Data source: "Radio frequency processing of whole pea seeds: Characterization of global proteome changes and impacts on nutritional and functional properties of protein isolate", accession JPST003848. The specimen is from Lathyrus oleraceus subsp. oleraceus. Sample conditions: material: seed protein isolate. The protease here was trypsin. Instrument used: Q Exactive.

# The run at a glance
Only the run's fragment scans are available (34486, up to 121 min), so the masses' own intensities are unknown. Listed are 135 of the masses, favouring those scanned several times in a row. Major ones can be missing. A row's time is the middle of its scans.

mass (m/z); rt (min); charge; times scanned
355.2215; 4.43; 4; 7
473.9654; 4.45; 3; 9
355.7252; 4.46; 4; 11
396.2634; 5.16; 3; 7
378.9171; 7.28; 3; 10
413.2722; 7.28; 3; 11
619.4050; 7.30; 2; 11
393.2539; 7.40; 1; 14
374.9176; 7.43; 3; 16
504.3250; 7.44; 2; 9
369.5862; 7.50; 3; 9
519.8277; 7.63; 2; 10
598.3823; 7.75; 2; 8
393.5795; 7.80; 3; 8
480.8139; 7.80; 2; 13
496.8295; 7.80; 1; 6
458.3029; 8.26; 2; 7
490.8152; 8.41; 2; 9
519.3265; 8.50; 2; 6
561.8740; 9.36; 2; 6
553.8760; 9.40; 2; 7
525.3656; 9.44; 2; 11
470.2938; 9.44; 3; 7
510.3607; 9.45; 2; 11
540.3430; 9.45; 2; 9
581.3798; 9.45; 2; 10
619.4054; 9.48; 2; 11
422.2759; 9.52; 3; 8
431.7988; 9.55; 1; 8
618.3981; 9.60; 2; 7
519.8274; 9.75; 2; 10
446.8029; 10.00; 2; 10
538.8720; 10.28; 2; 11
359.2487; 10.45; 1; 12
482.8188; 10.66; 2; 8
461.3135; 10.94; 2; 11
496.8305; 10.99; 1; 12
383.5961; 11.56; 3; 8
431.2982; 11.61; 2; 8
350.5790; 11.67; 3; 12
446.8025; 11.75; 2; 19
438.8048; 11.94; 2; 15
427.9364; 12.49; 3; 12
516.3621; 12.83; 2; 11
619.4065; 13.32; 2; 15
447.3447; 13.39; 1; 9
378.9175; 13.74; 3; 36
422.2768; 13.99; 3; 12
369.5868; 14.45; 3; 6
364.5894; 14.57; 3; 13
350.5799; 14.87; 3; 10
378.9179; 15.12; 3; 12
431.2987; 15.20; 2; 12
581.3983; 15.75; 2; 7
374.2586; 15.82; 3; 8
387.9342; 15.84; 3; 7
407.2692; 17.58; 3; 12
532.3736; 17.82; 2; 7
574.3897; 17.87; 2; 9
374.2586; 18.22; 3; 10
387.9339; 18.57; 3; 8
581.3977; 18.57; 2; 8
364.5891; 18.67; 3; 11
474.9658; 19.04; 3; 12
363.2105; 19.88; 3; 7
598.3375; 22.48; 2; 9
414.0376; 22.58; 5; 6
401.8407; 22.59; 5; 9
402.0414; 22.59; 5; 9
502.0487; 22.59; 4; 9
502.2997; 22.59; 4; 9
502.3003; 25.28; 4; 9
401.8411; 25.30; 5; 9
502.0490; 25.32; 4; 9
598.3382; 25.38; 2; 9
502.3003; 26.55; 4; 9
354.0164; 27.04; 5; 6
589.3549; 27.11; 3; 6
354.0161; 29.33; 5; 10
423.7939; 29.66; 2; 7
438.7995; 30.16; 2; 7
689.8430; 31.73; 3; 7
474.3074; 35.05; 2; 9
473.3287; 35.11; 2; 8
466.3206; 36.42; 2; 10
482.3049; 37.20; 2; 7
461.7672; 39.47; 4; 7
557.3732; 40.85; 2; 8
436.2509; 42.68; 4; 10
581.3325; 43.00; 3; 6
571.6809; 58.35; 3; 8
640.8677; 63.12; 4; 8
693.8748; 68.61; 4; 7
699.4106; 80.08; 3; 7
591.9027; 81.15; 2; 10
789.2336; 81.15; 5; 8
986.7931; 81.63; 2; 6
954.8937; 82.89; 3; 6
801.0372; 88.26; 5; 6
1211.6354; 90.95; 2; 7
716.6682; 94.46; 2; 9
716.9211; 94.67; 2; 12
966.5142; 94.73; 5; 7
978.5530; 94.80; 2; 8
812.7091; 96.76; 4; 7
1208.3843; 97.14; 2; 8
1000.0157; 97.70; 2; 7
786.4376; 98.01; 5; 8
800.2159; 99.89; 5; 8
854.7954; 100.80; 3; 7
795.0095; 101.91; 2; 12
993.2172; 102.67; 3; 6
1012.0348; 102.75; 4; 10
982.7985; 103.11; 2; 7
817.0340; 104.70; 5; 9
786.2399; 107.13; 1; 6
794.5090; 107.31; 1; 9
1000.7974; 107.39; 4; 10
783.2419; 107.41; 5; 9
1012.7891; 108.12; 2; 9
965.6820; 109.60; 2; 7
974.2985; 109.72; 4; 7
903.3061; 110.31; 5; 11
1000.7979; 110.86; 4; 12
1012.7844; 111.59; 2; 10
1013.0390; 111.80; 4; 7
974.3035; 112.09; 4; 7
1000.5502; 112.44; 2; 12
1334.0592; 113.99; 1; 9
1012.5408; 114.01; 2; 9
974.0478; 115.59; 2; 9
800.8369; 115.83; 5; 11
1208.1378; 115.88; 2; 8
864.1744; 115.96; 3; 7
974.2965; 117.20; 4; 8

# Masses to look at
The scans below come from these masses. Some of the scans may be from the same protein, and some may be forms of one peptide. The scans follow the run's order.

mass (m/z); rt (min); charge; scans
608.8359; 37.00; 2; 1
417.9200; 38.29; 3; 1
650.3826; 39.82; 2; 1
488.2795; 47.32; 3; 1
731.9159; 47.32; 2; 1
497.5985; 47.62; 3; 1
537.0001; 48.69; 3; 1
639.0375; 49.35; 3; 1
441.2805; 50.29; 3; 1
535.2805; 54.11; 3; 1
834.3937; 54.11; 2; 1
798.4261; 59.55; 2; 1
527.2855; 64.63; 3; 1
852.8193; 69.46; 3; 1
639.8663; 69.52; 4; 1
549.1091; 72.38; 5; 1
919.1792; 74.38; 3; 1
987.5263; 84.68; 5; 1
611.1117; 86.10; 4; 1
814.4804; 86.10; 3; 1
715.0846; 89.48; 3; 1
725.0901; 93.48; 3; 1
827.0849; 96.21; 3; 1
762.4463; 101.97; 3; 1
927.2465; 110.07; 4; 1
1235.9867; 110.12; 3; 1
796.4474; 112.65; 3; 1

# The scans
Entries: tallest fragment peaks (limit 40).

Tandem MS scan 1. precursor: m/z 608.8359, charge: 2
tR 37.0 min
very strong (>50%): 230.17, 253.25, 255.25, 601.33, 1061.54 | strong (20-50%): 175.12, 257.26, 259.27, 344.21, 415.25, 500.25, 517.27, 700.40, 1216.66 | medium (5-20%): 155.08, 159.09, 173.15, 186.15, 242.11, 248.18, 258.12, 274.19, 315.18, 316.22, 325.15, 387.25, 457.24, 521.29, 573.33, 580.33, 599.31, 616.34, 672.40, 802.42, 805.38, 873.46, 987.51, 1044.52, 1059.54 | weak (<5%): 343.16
Fragment matches: {"y1": 175.12, "y5": 517.27, "y6": 616.34, "y7": 802.42, "y8": 873.46, "b1": 344.21, "b2": 415.25, "b3": 601.33, "b4": 700.40, "y5-NH3": 500.25, "y6-NH3": 599.31, "a1": 316.22, "a2": 387.25, "a3": 573.33, "a4": 672.40, "prec": 1216.66, "int. PGS": 242.11, "int. PGST": 343.16, "immonium W": 159.09, "whole tag": 230.17}
Hits:
1) [TMT6plex]-NAWVPGSTR, very strong
From: Lysine--tRNA ligase (KIW84_014071, A0A9D5GYN3)

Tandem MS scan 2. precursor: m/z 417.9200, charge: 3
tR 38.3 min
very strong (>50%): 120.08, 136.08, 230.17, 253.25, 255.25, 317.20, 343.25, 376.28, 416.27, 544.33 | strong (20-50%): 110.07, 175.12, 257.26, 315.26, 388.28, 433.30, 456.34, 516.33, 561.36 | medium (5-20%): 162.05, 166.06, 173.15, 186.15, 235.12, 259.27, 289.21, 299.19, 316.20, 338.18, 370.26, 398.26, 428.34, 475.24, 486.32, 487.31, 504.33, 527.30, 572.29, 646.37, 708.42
Fragment matches: {"y1": 376.28, "y2": 504.33, "y3": 561.36, "y4": 708.42, "b1": 317.20, "b2": 416.27, "b3": 544.33, "y2-H2O": 486.32, "y2-NH3": 487.31, "b2-H2O": 398.26, "b3-NH3": 527.30, "a1": 289.21, "a2": 388.28, "a3": 516.33, "immonium F": 120.08, "whole tag": 230.17}
Hits:
1) [TMT6plex]-SVQFGQK[TMT6plex], very strong
From: 40S ribosomal protein S4 (KIW84_021041, A0A9D4YCE0)

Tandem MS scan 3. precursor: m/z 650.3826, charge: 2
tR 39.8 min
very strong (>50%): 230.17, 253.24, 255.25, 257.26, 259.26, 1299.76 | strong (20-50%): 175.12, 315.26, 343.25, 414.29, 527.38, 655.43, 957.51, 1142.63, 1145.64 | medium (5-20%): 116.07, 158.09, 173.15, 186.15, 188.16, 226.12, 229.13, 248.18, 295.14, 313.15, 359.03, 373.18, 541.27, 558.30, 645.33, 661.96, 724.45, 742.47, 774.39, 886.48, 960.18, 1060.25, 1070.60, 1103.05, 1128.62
Fragment matches: {"y1": 175.12, "y6": 558.30, "y7": 645.33, "y9": 886.48, "y10": 957.51, "b1": 343.25, "b2": 414.29, "b3": 527.38, "b4": 655.43, "b5": 742.47, "y1-NH3": 158.09, "y2-NH3": 229.13, "y4-NH3": 373.18, "y6-NH3": 541.27, "b5-H2O": 724.45, "a1": 315.26, "prec": 1299.76, "int. PAG": 226.12, "int. QSP-H2O": 295.14, "int. QSP": 313.15, "whole tag": 230.17}
Hits:
1) [TMT6plex]-IALQSPAGSAR, very strong
From: ATP-dependent Clp protease proteolytic subunit (KIW84_042131, A0A9D4XC21)

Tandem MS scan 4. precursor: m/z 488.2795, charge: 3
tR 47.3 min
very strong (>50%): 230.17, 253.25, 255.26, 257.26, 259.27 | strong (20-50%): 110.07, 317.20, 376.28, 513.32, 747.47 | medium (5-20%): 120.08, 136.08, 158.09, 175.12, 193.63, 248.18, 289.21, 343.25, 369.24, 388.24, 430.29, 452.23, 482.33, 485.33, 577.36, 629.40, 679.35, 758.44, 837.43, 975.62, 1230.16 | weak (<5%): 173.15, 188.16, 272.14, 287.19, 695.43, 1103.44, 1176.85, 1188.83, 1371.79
Fragment matches: {"y1": 175.12, "y3": 452.23, "y5": 679.35, "y7": 837.43, "b1": 317.20, "b3": 513.32, "y1-NH3": 158.09, "y2-NH3": 272.14, "b5-H2O": 695.43, "a1": 289.21, "a3": 485.33, "immonium Y": 136.08, "whole tag": 230.17}
Hits:
1) [TMT6plex]-SPVLSANIYNR, very strong
From: Alginate lyase 2 domain-containing protein (KIW84_052050, A0A9D4WR29)

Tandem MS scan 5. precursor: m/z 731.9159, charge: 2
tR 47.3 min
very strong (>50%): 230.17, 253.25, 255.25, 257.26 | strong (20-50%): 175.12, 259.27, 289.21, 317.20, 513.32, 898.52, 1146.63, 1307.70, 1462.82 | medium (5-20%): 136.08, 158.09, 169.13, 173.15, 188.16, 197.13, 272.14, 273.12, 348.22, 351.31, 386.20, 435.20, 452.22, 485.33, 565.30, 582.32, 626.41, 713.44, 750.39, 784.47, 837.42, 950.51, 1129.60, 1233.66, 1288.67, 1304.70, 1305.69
The same neutral mass as scan 4, in a different charge state and at about the same time. The peaks in common include scan 4's b1, b3, y1, y3 and y7.
Fragment matches: {"y1": 175.12, "y3": 452.22, "y6": 750.39, "y7": 837.42, "y8": 950.51, "y10": 1146.63, "b1": 317.20, "b3": 513.32, "b4": 626.41, "b5": 713.44, "b6": 784.47, "b7": 898.52, "y1-NH3": 158.09, "y2-NH3": 272.14, "y3-NH3": 435.20, "y10-NH3": 1129.60, "a1": 289.21, "a3": 485.33, "prec": 1462.82, "int. SAN": 273.12, "int. LSAN": 386.20, "int. PVLSAN": 582.32, "immonium Y": 136.08, "whole tag": 230.17}
Hits:
1) [TMT6plex]-SPVLSANIYNR, very strong
From: Alginate lyase 2 domain-containing protein (KIW84_052050, A0A9D4WR29)

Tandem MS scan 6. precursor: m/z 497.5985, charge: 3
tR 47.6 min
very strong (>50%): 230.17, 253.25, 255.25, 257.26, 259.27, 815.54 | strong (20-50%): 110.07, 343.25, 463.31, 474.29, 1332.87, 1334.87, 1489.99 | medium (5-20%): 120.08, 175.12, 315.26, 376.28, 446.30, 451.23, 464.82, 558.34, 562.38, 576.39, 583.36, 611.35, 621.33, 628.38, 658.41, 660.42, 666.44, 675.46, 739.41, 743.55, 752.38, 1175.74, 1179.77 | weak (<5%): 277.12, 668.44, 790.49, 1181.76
Fragment matches: {"y1": 175.12, "y3": 451.23, "y5": 621.33, "y6": 752.38, "b1": 343.25, "b2": 474.29, "b3": 611.35, "b4": 739.41, "a1": 315.26, "a2": 446.30, "a3": 583.36, "immonium H": 110.07, "immonium F": 120.08, "whole tag": 230.17}
Hits:
1) [TMT6plex]-LMHQMAVFER, very strong
From: N-acetyltransferase domain-containing protein (KIW84_062917, A0A9D4W7K5)
Probably co-isolated: [TMT6plex]-LK[TMT6plex]DIVSK[TMT6plex] (3+, m/z 497.34): y1 376.28, y2 463.31, y3 562.38, y4 675.46, y5 790.49, b3 815.54

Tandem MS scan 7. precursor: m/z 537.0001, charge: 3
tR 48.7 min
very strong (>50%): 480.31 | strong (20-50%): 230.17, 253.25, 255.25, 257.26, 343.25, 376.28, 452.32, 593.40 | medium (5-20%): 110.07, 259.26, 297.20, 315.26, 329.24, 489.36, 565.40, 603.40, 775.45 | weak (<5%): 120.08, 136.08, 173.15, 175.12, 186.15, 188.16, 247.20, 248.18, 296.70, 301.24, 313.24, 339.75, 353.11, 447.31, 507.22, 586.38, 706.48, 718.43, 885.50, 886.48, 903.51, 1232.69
Fragment matches: {"y1": 376.28, "y2": 489.36, "y3": 603.40, "y4": 718.43, "y5": 775.45, "y6": 903.51, "b1": 343.25, "b2": 480.31, "b3": 593.40, "b3²⁺": 297.20, "b4": 706.48, "y3-NH3": 586.38, "y6-H2O": 885.50, "y6-NH3": 886.48, "a1": 315.26, "a2": 452.32, "a3": 565.40, "immonium H": 110.07, "whole tag": 230.17}
Hits:
1) [TMT6plex]-LHLIQGDNLK[TMT6plex], very strong
From: Plant/T31B5-30 protein (KIW84_023854, A0A9D5BCE7)

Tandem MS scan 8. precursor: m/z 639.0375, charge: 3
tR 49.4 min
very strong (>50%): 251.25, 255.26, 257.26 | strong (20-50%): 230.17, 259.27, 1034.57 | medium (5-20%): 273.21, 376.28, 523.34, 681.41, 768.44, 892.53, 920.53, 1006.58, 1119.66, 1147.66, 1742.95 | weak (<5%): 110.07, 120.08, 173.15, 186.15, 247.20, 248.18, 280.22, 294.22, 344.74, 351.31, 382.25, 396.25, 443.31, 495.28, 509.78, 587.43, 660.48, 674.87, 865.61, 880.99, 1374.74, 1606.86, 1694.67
Fragment matches: {"y1": 376.28, "y2": 523.34, "y4": 681.41, "y5": 768.44, "b1": 587.43, "b1²⁺": 294.22, "b2²⁺": 344.74, "b3²⁺": 396.25, "b4": 920.53, "b5": 1034.57, "b6": 1147.66, "b9-H2O": 1374.74, "a2": 660.48, "a4": 892.53, "a5": 1006.58, "a6": 1119.66, "immonium F": 120.08, "whole tag": 230.17}
Hits:
1) [+229.1629]-K[+229.1629]TCENLSGTFK[+229.1629], strong
From: Defensin-2 (P81930)

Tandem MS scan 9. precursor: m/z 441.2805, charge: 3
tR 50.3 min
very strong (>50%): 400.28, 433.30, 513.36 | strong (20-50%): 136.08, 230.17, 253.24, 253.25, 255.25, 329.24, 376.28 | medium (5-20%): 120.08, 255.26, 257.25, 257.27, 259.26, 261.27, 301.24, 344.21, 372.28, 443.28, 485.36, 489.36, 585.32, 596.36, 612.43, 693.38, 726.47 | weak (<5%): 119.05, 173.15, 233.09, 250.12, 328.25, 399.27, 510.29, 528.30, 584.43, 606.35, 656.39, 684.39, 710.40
Fragment matches: {"y1": 376.28, "y2": 433.30, "y3": 596.36, "y4": 710.40, "b1": 329.24, "b2": 400.28, "b3": 513.36, "b4": 612.43, "b5": 726.47, "y4-NH3": 693.38, "a1": 301.24, "a2": 372.28, "a3": 485.36, "a4": 584.43, "immonium Y": 136.08, "whole tag": 230.17}
Hits:
1) [TMT6plex]-VALVNYGK[TMT6plex], very strong
From: a variant or close relative of Large ribosomal subunit protein eL14 (P55844)

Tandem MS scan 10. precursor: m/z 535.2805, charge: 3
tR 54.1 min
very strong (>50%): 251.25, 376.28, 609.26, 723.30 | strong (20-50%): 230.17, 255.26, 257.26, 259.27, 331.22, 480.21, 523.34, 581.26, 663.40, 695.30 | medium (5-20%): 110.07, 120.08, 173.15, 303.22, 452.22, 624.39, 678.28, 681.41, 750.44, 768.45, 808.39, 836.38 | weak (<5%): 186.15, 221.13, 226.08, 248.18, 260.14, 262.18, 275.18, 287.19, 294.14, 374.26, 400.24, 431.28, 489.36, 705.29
Against scan 8, this peptide measures about 311.27 Da lighter. The peaks in common include that scan's y1, y2, y4 and y5. Moved by the same mass: that scan's b4 to 609.26 (b3 here), b5 to 723.30 (b4 here), b6 to 836.38 (b5 here).
Fragment matches: {"y1": 376.28, "y2": 523.34, "y2²⁺": 262.18, "y3": 624.39, "y4": 681.41, "y5": 768.45, "b1": 331.22, "b2": 480.21, "b3": 609.26, "b4": 723.30, "b5": 836.38, "y4-H2O": 663.40, "y5-H2O": 750.44, "b4-H2O": 705.29, "a1": 303.22, "a2": 452.22, "a3": 581.26, "a4": 695.30, "a5": 808.39, "immonium F": 120.08, "whole tag": 230.17}
Hits:
1) [+229.1629]-TC[+45.9877]ENLSGTFK[+229.1629], strong
From: Defensin-2 (P81930)

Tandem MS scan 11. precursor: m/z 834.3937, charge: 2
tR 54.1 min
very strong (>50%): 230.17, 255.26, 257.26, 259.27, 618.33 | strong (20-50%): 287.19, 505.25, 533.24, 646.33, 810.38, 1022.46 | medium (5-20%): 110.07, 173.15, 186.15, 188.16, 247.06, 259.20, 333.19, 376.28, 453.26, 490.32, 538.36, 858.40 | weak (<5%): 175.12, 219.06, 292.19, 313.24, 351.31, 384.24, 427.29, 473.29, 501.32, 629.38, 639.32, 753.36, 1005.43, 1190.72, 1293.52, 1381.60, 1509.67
Fragment matches: {"y1": 376.28, "y2": 490.32, "y3": 639.32, "y4": 753.36, "y5": 810.38, "y7": 1022.46, "y10": 1381.60, "b1": 287.19, "b2": 384.24, "b3": 533.24, "b4": 646.33, "b6": 858.40, "y2-NH3": 473.29, "y7-NH3": 1005.43, "a1": 259.20, "a3": 505.25, "a4": 618.33, "whole tag": 230.17}
Hits:
1) [+229.1629]-GPC[+45.9877]IPDGNC[+45.9877]NK[+229.1629], strong
From: Defensin-2 (P81930)

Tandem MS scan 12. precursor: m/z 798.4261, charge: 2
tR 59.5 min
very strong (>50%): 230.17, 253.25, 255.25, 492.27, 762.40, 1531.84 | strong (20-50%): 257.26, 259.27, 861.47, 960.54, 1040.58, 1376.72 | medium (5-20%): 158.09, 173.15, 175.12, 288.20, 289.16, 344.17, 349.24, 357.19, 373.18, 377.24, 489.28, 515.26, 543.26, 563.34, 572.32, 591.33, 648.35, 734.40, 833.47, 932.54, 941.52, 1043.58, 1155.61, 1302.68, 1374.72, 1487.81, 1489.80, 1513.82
Fragment matches: {"y1": 175.12, "y3": 289.16, "y5": 489.28, "b1": 377.24, "b2": 492.27, "b3": 591.33, "b4": 648.35, "b5": 762.40, "b6": 861.47, "b7": 960.54, "y1-NH3": 158.09, "y4-NH3": 373.18, "y6-CH4SO": 572.32, "y10-CH4SO": 941.52, "y11-CH4SO": 1040.58, "y12-CH4SO": 1155.61, "b8-CH4SO": 1043.58, "a1": 349.24, "a3": 563.34, "a5": 734.40, "a6": 833.47, "a7": 932.54, "whole tag": 230.17}
Hits:
1) [TMT6plex]-FDVGNVVM[Oxidation]VTGGR, very strong
From: 40S ribosomal protein S4 (KIW84_021041, A0A9D4YCE0)

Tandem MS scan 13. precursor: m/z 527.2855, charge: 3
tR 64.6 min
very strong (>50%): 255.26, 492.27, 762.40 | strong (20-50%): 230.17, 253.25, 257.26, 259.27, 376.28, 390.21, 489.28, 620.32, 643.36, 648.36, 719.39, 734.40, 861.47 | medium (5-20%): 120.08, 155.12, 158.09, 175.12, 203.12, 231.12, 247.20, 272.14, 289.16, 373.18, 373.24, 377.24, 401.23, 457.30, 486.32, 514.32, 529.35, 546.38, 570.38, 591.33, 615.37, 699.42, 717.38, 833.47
Compared with scan 12, this peptide measures about 16.00 Da lighter. The peaks in common include scan 12's b2, b3, b4, b5, b6, y1, y3 and y5.
Fragment matches: {"y1": 175.12, "y3": 289.16, "y4": 390.21, "y5": 489.28, "y6": 620.32, "y7": 719.39, "b1": 377.24, "b2": 492.27, "b3": 591.33, "b4": 648.36, "b5": 762.40, "b6": 861.47, "y1-NH3": 158.09, "y3-NH3": 272.14, "y4-NH3": 373.18, "a5": 734.40, "a6": 833.47, "int. VM-CO": 203.12, "int. VM": 231.12, "immonium F": 120.08, "whole tag": 230.17}
Hits:
1) [TMT6plex]-FDVGNVVMVTGGR, very strong
From: 40S ribosomal protein S4 (KIW84_021041, A0A9D4YCE0)

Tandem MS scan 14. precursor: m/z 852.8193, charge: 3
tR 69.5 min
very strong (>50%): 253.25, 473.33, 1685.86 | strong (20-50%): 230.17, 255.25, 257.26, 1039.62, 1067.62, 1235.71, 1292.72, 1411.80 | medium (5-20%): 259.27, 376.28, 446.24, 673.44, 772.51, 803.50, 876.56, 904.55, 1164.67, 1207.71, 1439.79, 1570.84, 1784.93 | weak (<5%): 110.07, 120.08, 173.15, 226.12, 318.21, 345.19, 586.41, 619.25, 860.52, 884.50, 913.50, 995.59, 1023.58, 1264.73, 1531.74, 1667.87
Fragment matches: {"y1": 376.28, "y2": 473.33, "y3": 586.41, "y4": 673.44, "y5": 772.51, "y9": 1264.73, "b2": 446.24, "b3": 803.50, "b4": 904.55, "b5": 1067.62, "b6": 1164.67, "b7": 1235.71, "b8": 1292.72, "b9": 1439.79, "b10": 1570.84, "b11": 1685.86, "b12": 1784.93, "a4": 876.56, "a5": 1039.62, "a7": 1207.71, "a9": 1411.80, "int. PAG": 226.12, "int. PAGFMD": 619.25, "immonium F": 120.08, "whole tag": 230.17}
Hits:
1) [TMT6plex]-TDK[TMT6plex]TYPAGFMDVVSIPK[TMT6plex], very strong
From: 40S ribosomal protein S4 (KIW84_021041, A0A9D4YCE0)

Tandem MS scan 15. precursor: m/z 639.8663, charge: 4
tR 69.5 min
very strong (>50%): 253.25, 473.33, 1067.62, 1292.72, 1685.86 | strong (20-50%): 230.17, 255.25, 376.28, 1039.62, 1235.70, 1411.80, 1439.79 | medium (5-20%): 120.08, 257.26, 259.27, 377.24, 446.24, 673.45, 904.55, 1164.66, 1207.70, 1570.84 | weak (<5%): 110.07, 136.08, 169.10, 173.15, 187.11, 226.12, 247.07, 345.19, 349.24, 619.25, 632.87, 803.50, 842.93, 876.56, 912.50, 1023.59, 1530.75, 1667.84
Same neutral mass as scan 14, at another charge and at about the same time. Recurring here: scan 14's b7, b8, b9, b10, b11, y1, y2 and y4.
Fragment matches: {"y1": 376.28, "y2": 473.33, "y4": 673.45, "b2": 446.24, "b3": 803.50, "b4": 904.55, "b5": 1067.62, "b6": 1164.66, "b7": 1235.70, "b8": 1292.72, "b9": 1439.79, "b10": 1570.84, "b11": 1685.86, "b11-H2O": 1667.84, "a4": 876.56, "a5": 1039.62, "a7": 1207.70, "a9": 1411.80, "int. PA": 169.10, "int. VS": 187.11, "int. PAG": 226.12, "int. MD": 247.07, "int. PAGFMD": 619.25, "immonium F": 120.08, "immonium Y": 136.08, "whole tag": 230.17}
Hits:
1) [TMT6plex]-TDK[TMT6plex]TYPAGFMDVVSIPK[TMT6plex], very strong
From: 40S ribosomal protein S4 (KIW84_021041, A0A9D4YCE0)

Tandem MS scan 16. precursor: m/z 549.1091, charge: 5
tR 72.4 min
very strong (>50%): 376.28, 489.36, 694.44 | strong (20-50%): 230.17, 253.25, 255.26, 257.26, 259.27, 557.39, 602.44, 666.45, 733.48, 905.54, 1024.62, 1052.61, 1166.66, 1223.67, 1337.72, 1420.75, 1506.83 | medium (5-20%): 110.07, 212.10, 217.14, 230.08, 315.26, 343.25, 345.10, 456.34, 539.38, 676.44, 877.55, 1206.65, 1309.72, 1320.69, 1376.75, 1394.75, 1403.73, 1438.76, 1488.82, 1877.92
Fragment matches: {"y1": 376.28, "y2": 489.36, "y3": 602.44, "y4": 733.48, "b1": 343.25, "b2": 456.34, "b3": 557.39, "b4": 694.44, "b6": 905.54, "b7": 1052.61, "b8": 1166.66, "b9": 1223.67, "b10": 1337.72, "b11": 1438.76, "b3-H2O": 539.38, "b4-H2O": 676.44, "b9-NH3": 1206.65, "b10-NH3": 1320.69, "b11-H2O": 1420.75, "b15-H2O": 1877.92, "a1": 315.26, "a4": 666.45, "a6": 877.55, "a7": 1024.62, "a10": 1309.72, "int. PN": 212.10, "int. DN": 230.08, "int. DND": 345.10, "immonium H": 110.07, "whole tag": 230.17}
Hits:
1) [TMT6plex]-IITHPNFNGNTLDNDIMLIK[TMT6plex], very strong
From: Trypsin (P00761, Sus scrofa), a common contaminant

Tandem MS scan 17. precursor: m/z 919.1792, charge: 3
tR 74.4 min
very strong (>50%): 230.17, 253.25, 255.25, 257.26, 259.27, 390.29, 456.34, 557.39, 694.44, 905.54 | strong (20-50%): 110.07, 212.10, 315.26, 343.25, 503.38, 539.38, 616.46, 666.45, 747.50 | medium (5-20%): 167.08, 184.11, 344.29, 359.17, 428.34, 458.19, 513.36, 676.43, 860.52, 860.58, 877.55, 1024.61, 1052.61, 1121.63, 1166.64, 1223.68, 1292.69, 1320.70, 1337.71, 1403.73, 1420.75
Fragment matches: no ion series assigned
Hits: no confident match

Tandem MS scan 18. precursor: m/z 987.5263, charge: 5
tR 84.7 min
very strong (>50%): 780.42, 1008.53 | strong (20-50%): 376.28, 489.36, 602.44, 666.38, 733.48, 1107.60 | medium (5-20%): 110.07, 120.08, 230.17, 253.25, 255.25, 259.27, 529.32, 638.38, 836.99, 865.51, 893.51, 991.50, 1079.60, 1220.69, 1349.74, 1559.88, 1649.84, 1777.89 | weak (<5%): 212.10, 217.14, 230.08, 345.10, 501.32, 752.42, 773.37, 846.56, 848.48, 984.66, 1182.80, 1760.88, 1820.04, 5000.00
Relative to scan 16, the neutral mass is about 2192.09 Da heavier. The peaks in common include that scan's y1, y2, y3 and y4.
Fragment matches: {"y1": 376.28, "y2": 489.36, "y3": 602.44, "y4": 733.48, "y5": 846.56, "y7-H2O²⁺": 529.32, "int. DND": 345.10, "immonium H": 110.07, "immonium F": 120.08, "whole tag": 230.17}
Hits:
1) LGEHNIDVLEGNEQFINAAK[TMT6plex]IITHPNFNGNTLDNDIMLIK[TMT6plex], weak
From: Trypsin (P00761, Sus scrofa), a common contaminant, if the peptide is right

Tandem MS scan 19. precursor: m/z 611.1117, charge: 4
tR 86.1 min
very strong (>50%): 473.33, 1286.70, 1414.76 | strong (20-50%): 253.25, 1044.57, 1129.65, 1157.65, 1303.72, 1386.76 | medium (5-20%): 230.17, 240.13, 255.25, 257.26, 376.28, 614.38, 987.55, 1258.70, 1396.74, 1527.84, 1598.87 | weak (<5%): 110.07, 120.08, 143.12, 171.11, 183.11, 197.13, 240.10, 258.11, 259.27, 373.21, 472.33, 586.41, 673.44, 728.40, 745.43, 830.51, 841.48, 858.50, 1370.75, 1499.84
Fragment matches: {"y1": 376.28, "y2": 473.33, "y3": 586.41, "y4": 673.44, "b3": 614.38, "b4": 745.43, "b4²⁺": 373.21, "b5": 858.50, "b6": 987.55, "b7": 1044.57, "b8": 1157.65, "b9": 1286.70, "b10": 1414.76, "b11": 1527.84, "b12": 1598.87, "b4-NH3": 728.40, "b5-NH3": 841.48, "b10-H2O": 1396.74, "a5": 830.51, "a8": 1129.65, "a9": 1258.70, "a10": 1386.76, "a11": 1499.84, "int. GL-CO": 143.12, "int. GL": 171.11, "int. EQ-H2O": 240.10, "int. EQ": 258.11, "whole tag": 230.17}
Hits:
1) [TMT6plex]-RIDMIEGLEQIAGLSIPK[TMT6plex], very strong
From: Lysine--tRNA ligase (KIW84_014071, A0A9D5GYN3)

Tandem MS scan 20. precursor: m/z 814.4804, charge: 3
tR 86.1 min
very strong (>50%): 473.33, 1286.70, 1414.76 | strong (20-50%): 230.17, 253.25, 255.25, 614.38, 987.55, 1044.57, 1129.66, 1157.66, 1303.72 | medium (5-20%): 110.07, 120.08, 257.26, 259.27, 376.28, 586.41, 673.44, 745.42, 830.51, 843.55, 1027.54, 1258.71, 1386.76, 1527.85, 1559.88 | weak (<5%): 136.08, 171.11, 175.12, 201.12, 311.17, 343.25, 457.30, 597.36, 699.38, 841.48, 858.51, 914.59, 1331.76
The same neutral mass as scan 19, in a different charge state and at about the same time. Shared peaks include that scan's b8, b9, b10, b11, y1, y2, y3 and y4.
Fragment matches: {"y1": 376.28, "y2": 473.33, "y3": 586.41, "y4": 673.44, "y6": 843.55, "y7": 914.59, "b3": 614.38, "b4": 745.42, "b5": 858.51, "b6": 987.55, "b7": 1044.57, "b8": 1157.66, "b9": 1286.70, "b10": 1414.76, "b11": 1527.85, "b3-NH3": 597.36, "b5-NH3": 841.48, "b7-NH3": 1027.54, "a5": 830.51, "a8": 1129.66, "a9": 1258.71, "a10": 1386.76, "int. GL": 171.11, "int. LS": 201.12, "whole tag": 230.17}
Hits:
1) [TMT6plex]-RIDMIEGLEQIAGLSIPK[TMT6plex], very strong
From: Lysine--tRNA ligase (KIW84_014071, A0A9D5GYN3)

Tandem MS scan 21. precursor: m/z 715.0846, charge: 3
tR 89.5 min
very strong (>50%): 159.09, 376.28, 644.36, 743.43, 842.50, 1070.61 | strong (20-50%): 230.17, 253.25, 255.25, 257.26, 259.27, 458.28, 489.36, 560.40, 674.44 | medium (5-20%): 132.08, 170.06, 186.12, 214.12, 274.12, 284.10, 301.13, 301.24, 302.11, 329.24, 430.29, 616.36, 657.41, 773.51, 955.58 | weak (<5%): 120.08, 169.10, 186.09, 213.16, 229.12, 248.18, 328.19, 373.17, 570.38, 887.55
Fragment matches: {"y1": 376.28, "y2": 489.36, "y3": 560.40, "y4": 674.44, "y5": 773.51, "y6": 887.55, "b1": 329.24, "b2": 458.28, "b3": 644.36, "b4": 743.43, "b5": 842.50, "b6": 955.58, "b7": 1070.61, "y4-NH3": 657.41, "a1": 301.24, "a2": 430.29, "a3": 616.36, "int. NA": 186.09, "int. NV-CO": 186.12, "int. VL": 213.16, "int. NV": 214.12, "int. LD": 229.12, "int. DW-CO": 274.12, "int. WN": 301.13, "int. DW": 302.11, "int. VLD": 328.19, "immonium W": 159.09, "whole tag": 230.17}
Hits:
1) [TMT6plex]-VEWVVLDWNVNAIK[TMT6plex], very strong
From: N-acetyltransferase domain-containing protein (KIW84_062917, A0A9D4W7K5)

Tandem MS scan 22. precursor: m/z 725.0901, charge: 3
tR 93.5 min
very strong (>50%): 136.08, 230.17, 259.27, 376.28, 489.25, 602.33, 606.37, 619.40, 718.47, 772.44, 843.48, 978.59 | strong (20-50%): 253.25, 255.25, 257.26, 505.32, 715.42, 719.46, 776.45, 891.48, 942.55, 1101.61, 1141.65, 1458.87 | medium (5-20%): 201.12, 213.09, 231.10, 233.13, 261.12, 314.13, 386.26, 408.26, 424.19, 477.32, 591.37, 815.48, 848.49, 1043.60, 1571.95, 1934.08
Fragment matches: {"y1": 376.28, "y2": 505.32, "y3": 606.37, "y5": 848.49, "b3": 619.40, "b4": 718.47, "b6": 978.59, "b7": 1141.65, "int. PYY": 424.19, "immonium Y": 136.08, "whole tag": 230.17}
Hits:
1) [TMT6plex]-YILVPYYLAELTEK[TMT6plex], very strong
From: PP2A regulatory subunit TAP46 (KIW84_052367, A0A9D5AET3)
Probably co-isolated: [TMT6plex]-GSDILGAVTETVSDIGSSMIK[TMT6plex]PIDNANTK[TMT6plex] (5+, m/z 725.00): y2 477.32, b3 489.25, y3 591.37, b4 602.33, b5 715.42, b6 772.44, y5 776.45, b7 843.48, y6 891.48, b8 942.55, b9 1043.60, y8 1101.61, y9 1458.87, y10 1571.95, y14 1934.08

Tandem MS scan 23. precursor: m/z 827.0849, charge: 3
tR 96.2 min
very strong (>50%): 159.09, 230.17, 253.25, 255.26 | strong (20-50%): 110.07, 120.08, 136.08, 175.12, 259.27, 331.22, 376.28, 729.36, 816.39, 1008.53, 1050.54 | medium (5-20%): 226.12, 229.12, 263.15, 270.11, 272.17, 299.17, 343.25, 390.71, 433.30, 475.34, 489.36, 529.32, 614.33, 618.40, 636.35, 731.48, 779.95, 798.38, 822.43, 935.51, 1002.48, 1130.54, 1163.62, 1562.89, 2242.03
Fragment matches: {"y1": 175.12, "y5": 636.35, "y6": 822.43, "y7": 935.51, "y8": 1050.54, "y9": 1163.62, "b1": 331.22, "b4": 614.33, "b5": 729.36, "b6": 816.39, "b7": 1002.48, "b8": 1130.54, "b6-H2O": 798.38, "int. ID": 229.12, "int. NAL": 299.17, "immonium Y": 136.08, "immonium W": 159.09, "whole tag": 230.17}
Hits:
1) [TMT6plex]-TPGEDSWQWIDLWNALYR, very strong
From: ATP-dependent Clp protease proteolytic subunit (KIW84_042131, A0A9D4XC21)

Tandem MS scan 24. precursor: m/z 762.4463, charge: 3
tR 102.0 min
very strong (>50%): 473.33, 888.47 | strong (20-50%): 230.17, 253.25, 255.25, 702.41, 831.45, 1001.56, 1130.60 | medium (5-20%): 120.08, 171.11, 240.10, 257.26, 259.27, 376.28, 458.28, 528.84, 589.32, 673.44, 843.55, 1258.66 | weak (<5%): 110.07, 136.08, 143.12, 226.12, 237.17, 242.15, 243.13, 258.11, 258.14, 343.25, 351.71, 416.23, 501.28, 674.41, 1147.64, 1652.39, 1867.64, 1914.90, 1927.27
Against scan 19, this peptide measures about 156.10 Da lighter. Recurring here: scan 19's y1, y2 and y4. Moved by the same mass: that scan's b3 to 458.28 (b2 here), b4 to 589.32 (b3 here), b5 to 702.41 (b4 here), b6 to 831.45 (b5 here), b7 to 888.47 (b6 here).
Fragment matches: {"y1": 376.28, "y2": 473.33, "y2²⁺": 237.17, "y4": 673.44, "y6": 843.55, "b1": 343.25, "b2": 458.28, "b3": 589.32, "b4": 702.41, "b5": 831.45, "b6": 888.47, "b7": 1001.56, "b8": 1130.60, "b9": 1258.66, "a4": 674.41, "int. GL-CO": 143.12, "int. GL": 171.11, "int. EQ-H2O": 240.10, "int. QI": 242.15, "int. IE": 243.13, "int. EQ": 258.11, "int. GLS": 258.14, "whole tag": 230.17}
Hits:
1) [TMT6plex]-IDMIEGLEQIAGLSIPK[TMT6plex], very strong
From: Lysine--tRNA ligase (KIW84_014071, A0A9D5GYN3)

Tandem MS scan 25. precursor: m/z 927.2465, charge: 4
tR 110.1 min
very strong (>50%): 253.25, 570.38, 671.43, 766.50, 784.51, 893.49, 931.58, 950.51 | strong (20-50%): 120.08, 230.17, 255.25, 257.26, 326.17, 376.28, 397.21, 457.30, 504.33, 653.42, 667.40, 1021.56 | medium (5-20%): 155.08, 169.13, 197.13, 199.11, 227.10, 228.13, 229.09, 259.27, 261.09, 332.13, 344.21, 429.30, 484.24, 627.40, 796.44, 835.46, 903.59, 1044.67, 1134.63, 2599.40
Fragment matches: {"y1": 376.28, "y2": 504.33, "y3": 667.40, "y4": 796.44, "y5": 893.49, "y6": 950.51, "y7": 1021.56, "y8": 1134.63, "b1": 344.21, "b2": 457.30, "b3": 570.38, "b4": 671.43, "b5": 784.51, "b6": 931.58, "b7": 1044.67, "b4-H2O": 653.42, "b5-H2O": 766.50, "a2": 429.30, "a6": 903.59, "int. GP": 155.08, "int. PV-CO": 169.13, "int. PV": 197.13, "int. PE-CO": 199.11, "int. PE": 227.10, "int. LN": 228.13, "int. NN": 229.09, "int. ME": 261.09, "int. PVE": 326.17, "int. EAM": 332.13, "int. PVEA": 397.21, "immonium F": 120.08, "whole tag": 230.17}
Hits:
1) [TMT6plex]-NLLTLFLNNEGDISPVEAMEAAIAGPEYQK[TMT6plex], very strong
From: Plant/T31B5-30 protein (KIW84_023854, A0A9D5BCE7)

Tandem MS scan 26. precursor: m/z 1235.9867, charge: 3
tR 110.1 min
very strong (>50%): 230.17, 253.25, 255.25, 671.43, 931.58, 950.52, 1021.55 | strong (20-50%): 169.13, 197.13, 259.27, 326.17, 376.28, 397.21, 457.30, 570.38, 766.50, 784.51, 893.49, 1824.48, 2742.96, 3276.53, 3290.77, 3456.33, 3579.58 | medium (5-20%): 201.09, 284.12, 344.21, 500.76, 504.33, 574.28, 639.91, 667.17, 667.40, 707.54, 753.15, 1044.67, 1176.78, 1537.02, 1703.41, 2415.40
Same neutral mass as scan 25, in a different charge state and at about the same time. Shared peaks include scan 25's b6, b7, y1, y2, y3, y5, y6 and y7.
Fragment matches: {"y1": 376.28, "y2": 504.33, "y3": 667.40, "y5": 893.49, "y6": 950.52, "y7": 1021.55, "b1": 344.21, "b2": 457.30, "b3": 570.38, "b4": 671.43, "b5": 784.51, "b6": 931.58, "b7": 1044.67, "b5-H2O": 766.50, "int. PV-CO": 169.13, "int. PV": 197.13, "int. EA": 201.09, "int. GPE": 284.12, "int. PVE": 326.17, "int. PVEA": 397.21, "whole tag": 230.17}
Hits:
1) [TMT6plex]-NLLTLFLNNEGDISPVEAMEAAIAGPEYQK[TMT6plex], strong
From: Plant/T31B5-30 protein (KIW84_023854, A0A9D5BCE7)

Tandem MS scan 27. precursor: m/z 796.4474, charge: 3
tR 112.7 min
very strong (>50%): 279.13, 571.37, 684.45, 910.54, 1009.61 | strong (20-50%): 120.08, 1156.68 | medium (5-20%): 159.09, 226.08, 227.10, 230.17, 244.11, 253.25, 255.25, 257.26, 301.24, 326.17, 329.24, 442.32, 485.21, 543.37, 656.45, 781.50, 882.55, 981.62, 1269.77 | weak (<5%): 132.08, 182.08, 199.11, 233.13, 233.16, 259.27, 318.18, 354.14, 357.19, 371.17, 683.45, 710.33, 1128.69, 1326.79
Fragment matches: {"y1": 182.08, "y2": 279.13, "b1": 329.24, "b2": 442.32, "b3": 571.37, "b4": 684.45, "b5": 781.50, "b6": 910.54, "b7": 1009.61, "b8": 1156.68, "b9": 1269.77, "b10": 1326.79, "a1": 301.24, "a3": 543.37, "a4": 656.45, "a6": 882.55, "a7": 981.62, "a8": 1128.69, "int. PE-CO": 199.11, "int. PE": 227.10, "int. WG": 244.11, "int. FIG": 318.18, "int. PEV": 326.17, "int. WGL": 357.19, "int. GANQ": 371.17, "immonium F": 120.08, "immonium W": 159.09, "whole tag": 230.17}
Hits:
1) [TMT6plex]-VLELPEVFIGANQWGLIPY, very strong
From: Plant/T31B5-30 protein (KIW84_023854, A0A9D5BCE7)

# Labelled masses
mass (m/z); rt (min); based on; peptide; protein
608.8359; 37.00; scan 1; [TMT6plex]-NAWVPGSTR; Lysine--tRNA ligase (A0A9D5GYN3)
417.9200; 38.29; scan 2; [TMT6plex]-SVQFGQK[TMT6plex]; 40S ribosomal protein S4 (A0A9D4YCE0)
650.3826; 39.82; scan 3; [TMT6plex]-IALQSPAGSAR; ATP-dependent Clp protease proteolytic subunit (A0A9D4XC21)
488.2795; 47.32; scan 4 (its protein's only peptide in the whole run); [TMT6plex]-SPVLSANIYNR; Alginate lyase 2 domain-containing protein (A0A9D4WR29) (rests on one peptide)
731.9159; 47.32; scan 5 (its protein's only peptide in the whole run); [TMT6plex]-SPVLSANIYNR; Alginate lyase 2 domain-containing protein (A0A9D4WR29) (rests on one peptide)
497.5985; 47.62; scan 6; [TMT6plex]-LMHQMAVFER; N-acetyltransferase domain-containing protein (A0A9D4W7K5)
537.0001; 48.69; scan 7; [TMT6plex]-LHLIQGDNLK[TMT6plex]; Plant/T31B5-30 protein (A0A9D5BCE7)
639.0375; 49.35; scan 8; [+229.1629]-K[+229.1629]TCENLSGTFK[+229.1629]; Defensin-2 (P81930)
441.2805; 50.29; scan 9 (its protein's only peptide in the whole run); [TMT6plex]-VALVNYGK[TMT6plex]; a variant or close relative of Large ribosomal subunit protein eL14 (P55844) (rests on one peptide)
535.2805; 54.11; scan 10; [+229.1629]-TC[+45.9877]ENLSGTFK[+229.1629]; Defensin-2 (P81930)
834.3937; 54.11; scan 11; [+229.1629]-GPC[+45.9877]IPDGNC[+45.9877]NK[+229.1629]; Defensin-2 (P81930)
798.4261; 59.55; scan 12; [TMT6plex]-FDVGNVVM[Oxidation]VTGGR; 40S ribosomal protein S4 (A0A9D4YCE0)
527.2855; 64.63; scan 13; [TMT6plex]-FDVGNVVMVTGGR; 40S ribosomal protein S4 (A0A9D4YCE0)
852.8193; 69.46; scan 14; [TMT6plex]-TDK[TMT6plex]TYPAGFMDVVSIPK[TMT6plex]; 40S ribosomal protein S4 (A0A9D4YCE0)
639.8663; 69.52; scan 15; [TMT6plex]-TDK[TMT6plex]TYPAGFMDVVSIPK[TMT6plex]; 40S ribosomal protein S4 (A0A9D4YCE0)
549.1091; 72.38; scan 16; [TMT6plex]-IITHPNFNGNTLDNDIMLIK[TMT6plex]; Trypsin (P00761) of Sus scrofa, a contaminant
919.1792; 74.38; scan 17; no label; -
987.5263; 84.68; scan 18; LGEHNIDVLEGNEQFINAAK[TMT6plex]IITHPNFNGNTLDNDIMLIK[TMT6plex] (uncertain); Trypsin (P00761) of Sus scrofa, a contaminant, if the peptide is right
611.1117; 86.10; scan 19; [TMT6plex]-RIDMIEGLEQIAGLSIPK[TMT6plex]; Lysine--tRNA ligase (A0A9D5GYN3)
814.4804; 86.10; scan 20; [TMT6plex]-RIDMIEGLEQIAGLSIPK[TMT6plex]; Lysine--tRNA ligase (A0A9D5GYN3)
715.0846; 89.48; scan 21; [TMT6plex]-VEWVVLDWNVNAIK[TMT6plex]; N-acetyltransferase domain-containing protein (A0A9D4W7K5)
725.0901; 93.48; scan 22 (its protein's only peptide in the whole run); [TMT6plex]-YILVPYYLAELTEK[TMT6plex]; PP2A regulatory subunit TAP46 (A0A9D5AET3) (rests on one peptide)
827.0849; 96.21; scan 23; [TMT6plex]-TPGEDSWQWIDLWNALYR; ATP-dependent Clp protease proteolytic subunit (A0A9D4XC21)
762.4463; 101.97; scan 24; [TMT6plex]-IDMIEGLEQIAGLSIPK[TMT6plex]; Lysine--tRNA ligase (A0A9D5GYN3)
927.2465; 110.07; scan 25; [TMT6plex]-NLLTLFLNNEGDISPVEAMEAAIAGPEYQK[TMT6plex]; Plant/T31B5-30 protein (A0A9D5BCE7)
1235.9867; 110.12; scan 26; [TMT6plex]-NLLTLFLNNEGDISPVEAMEAAIAGPEYQK[TMT6plex]; Plant/T31B5-30 protein (A0A9D5BCE7)
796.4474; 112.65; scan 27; [TMT6plex]-VLELPEVFIGANQWGLIPY; Plant/T31B5-30 protein (A0A9D5BCE7)

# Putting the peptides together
- Scans 1, 19, 20 and 24: 3 peptides of Lysine--tRNA ligase (KIW84_014071, A0A9D5GYN3). These scans cover residues 224-232 and 413-430 of its 595 residues.
- Scans 2, 12, 13, 14 and 15: 3 peptides of 40S ribosomal protein S4 (KIW84_021041, A0A9D4YCE0). These scans cover residues 78-94, 128-134 and 175-187 of its 265 residues.
- Scans 3 and 23: 2 peptides of ATP-dependent Clp protease proteolytic subunit (KIW84_042131, A0A9D4XC21). These scans cover residues 85-102 and 196-206 of its 285 residues.
- Scans 6 and 21: 2 peptides of N-acetyltransferase domain-containing protein (KIW84_062917, A0A9D4W7K5). These scans cover residues 45-54 and 190-203 of its 233 residues.
- Scans 7, 25, 26 and 27: 3 peptides of Plant/T31B5-30 protein (KIW84_023854, A0A9D5BCE7). These scans cover residues 374-392, 518-527 and 637-666 of its 671 residues.
- Scans 8, 10 and 11: 3 peptides of Defensin-2 (P81930). These scans cover residues 1-22 of its 47 residues.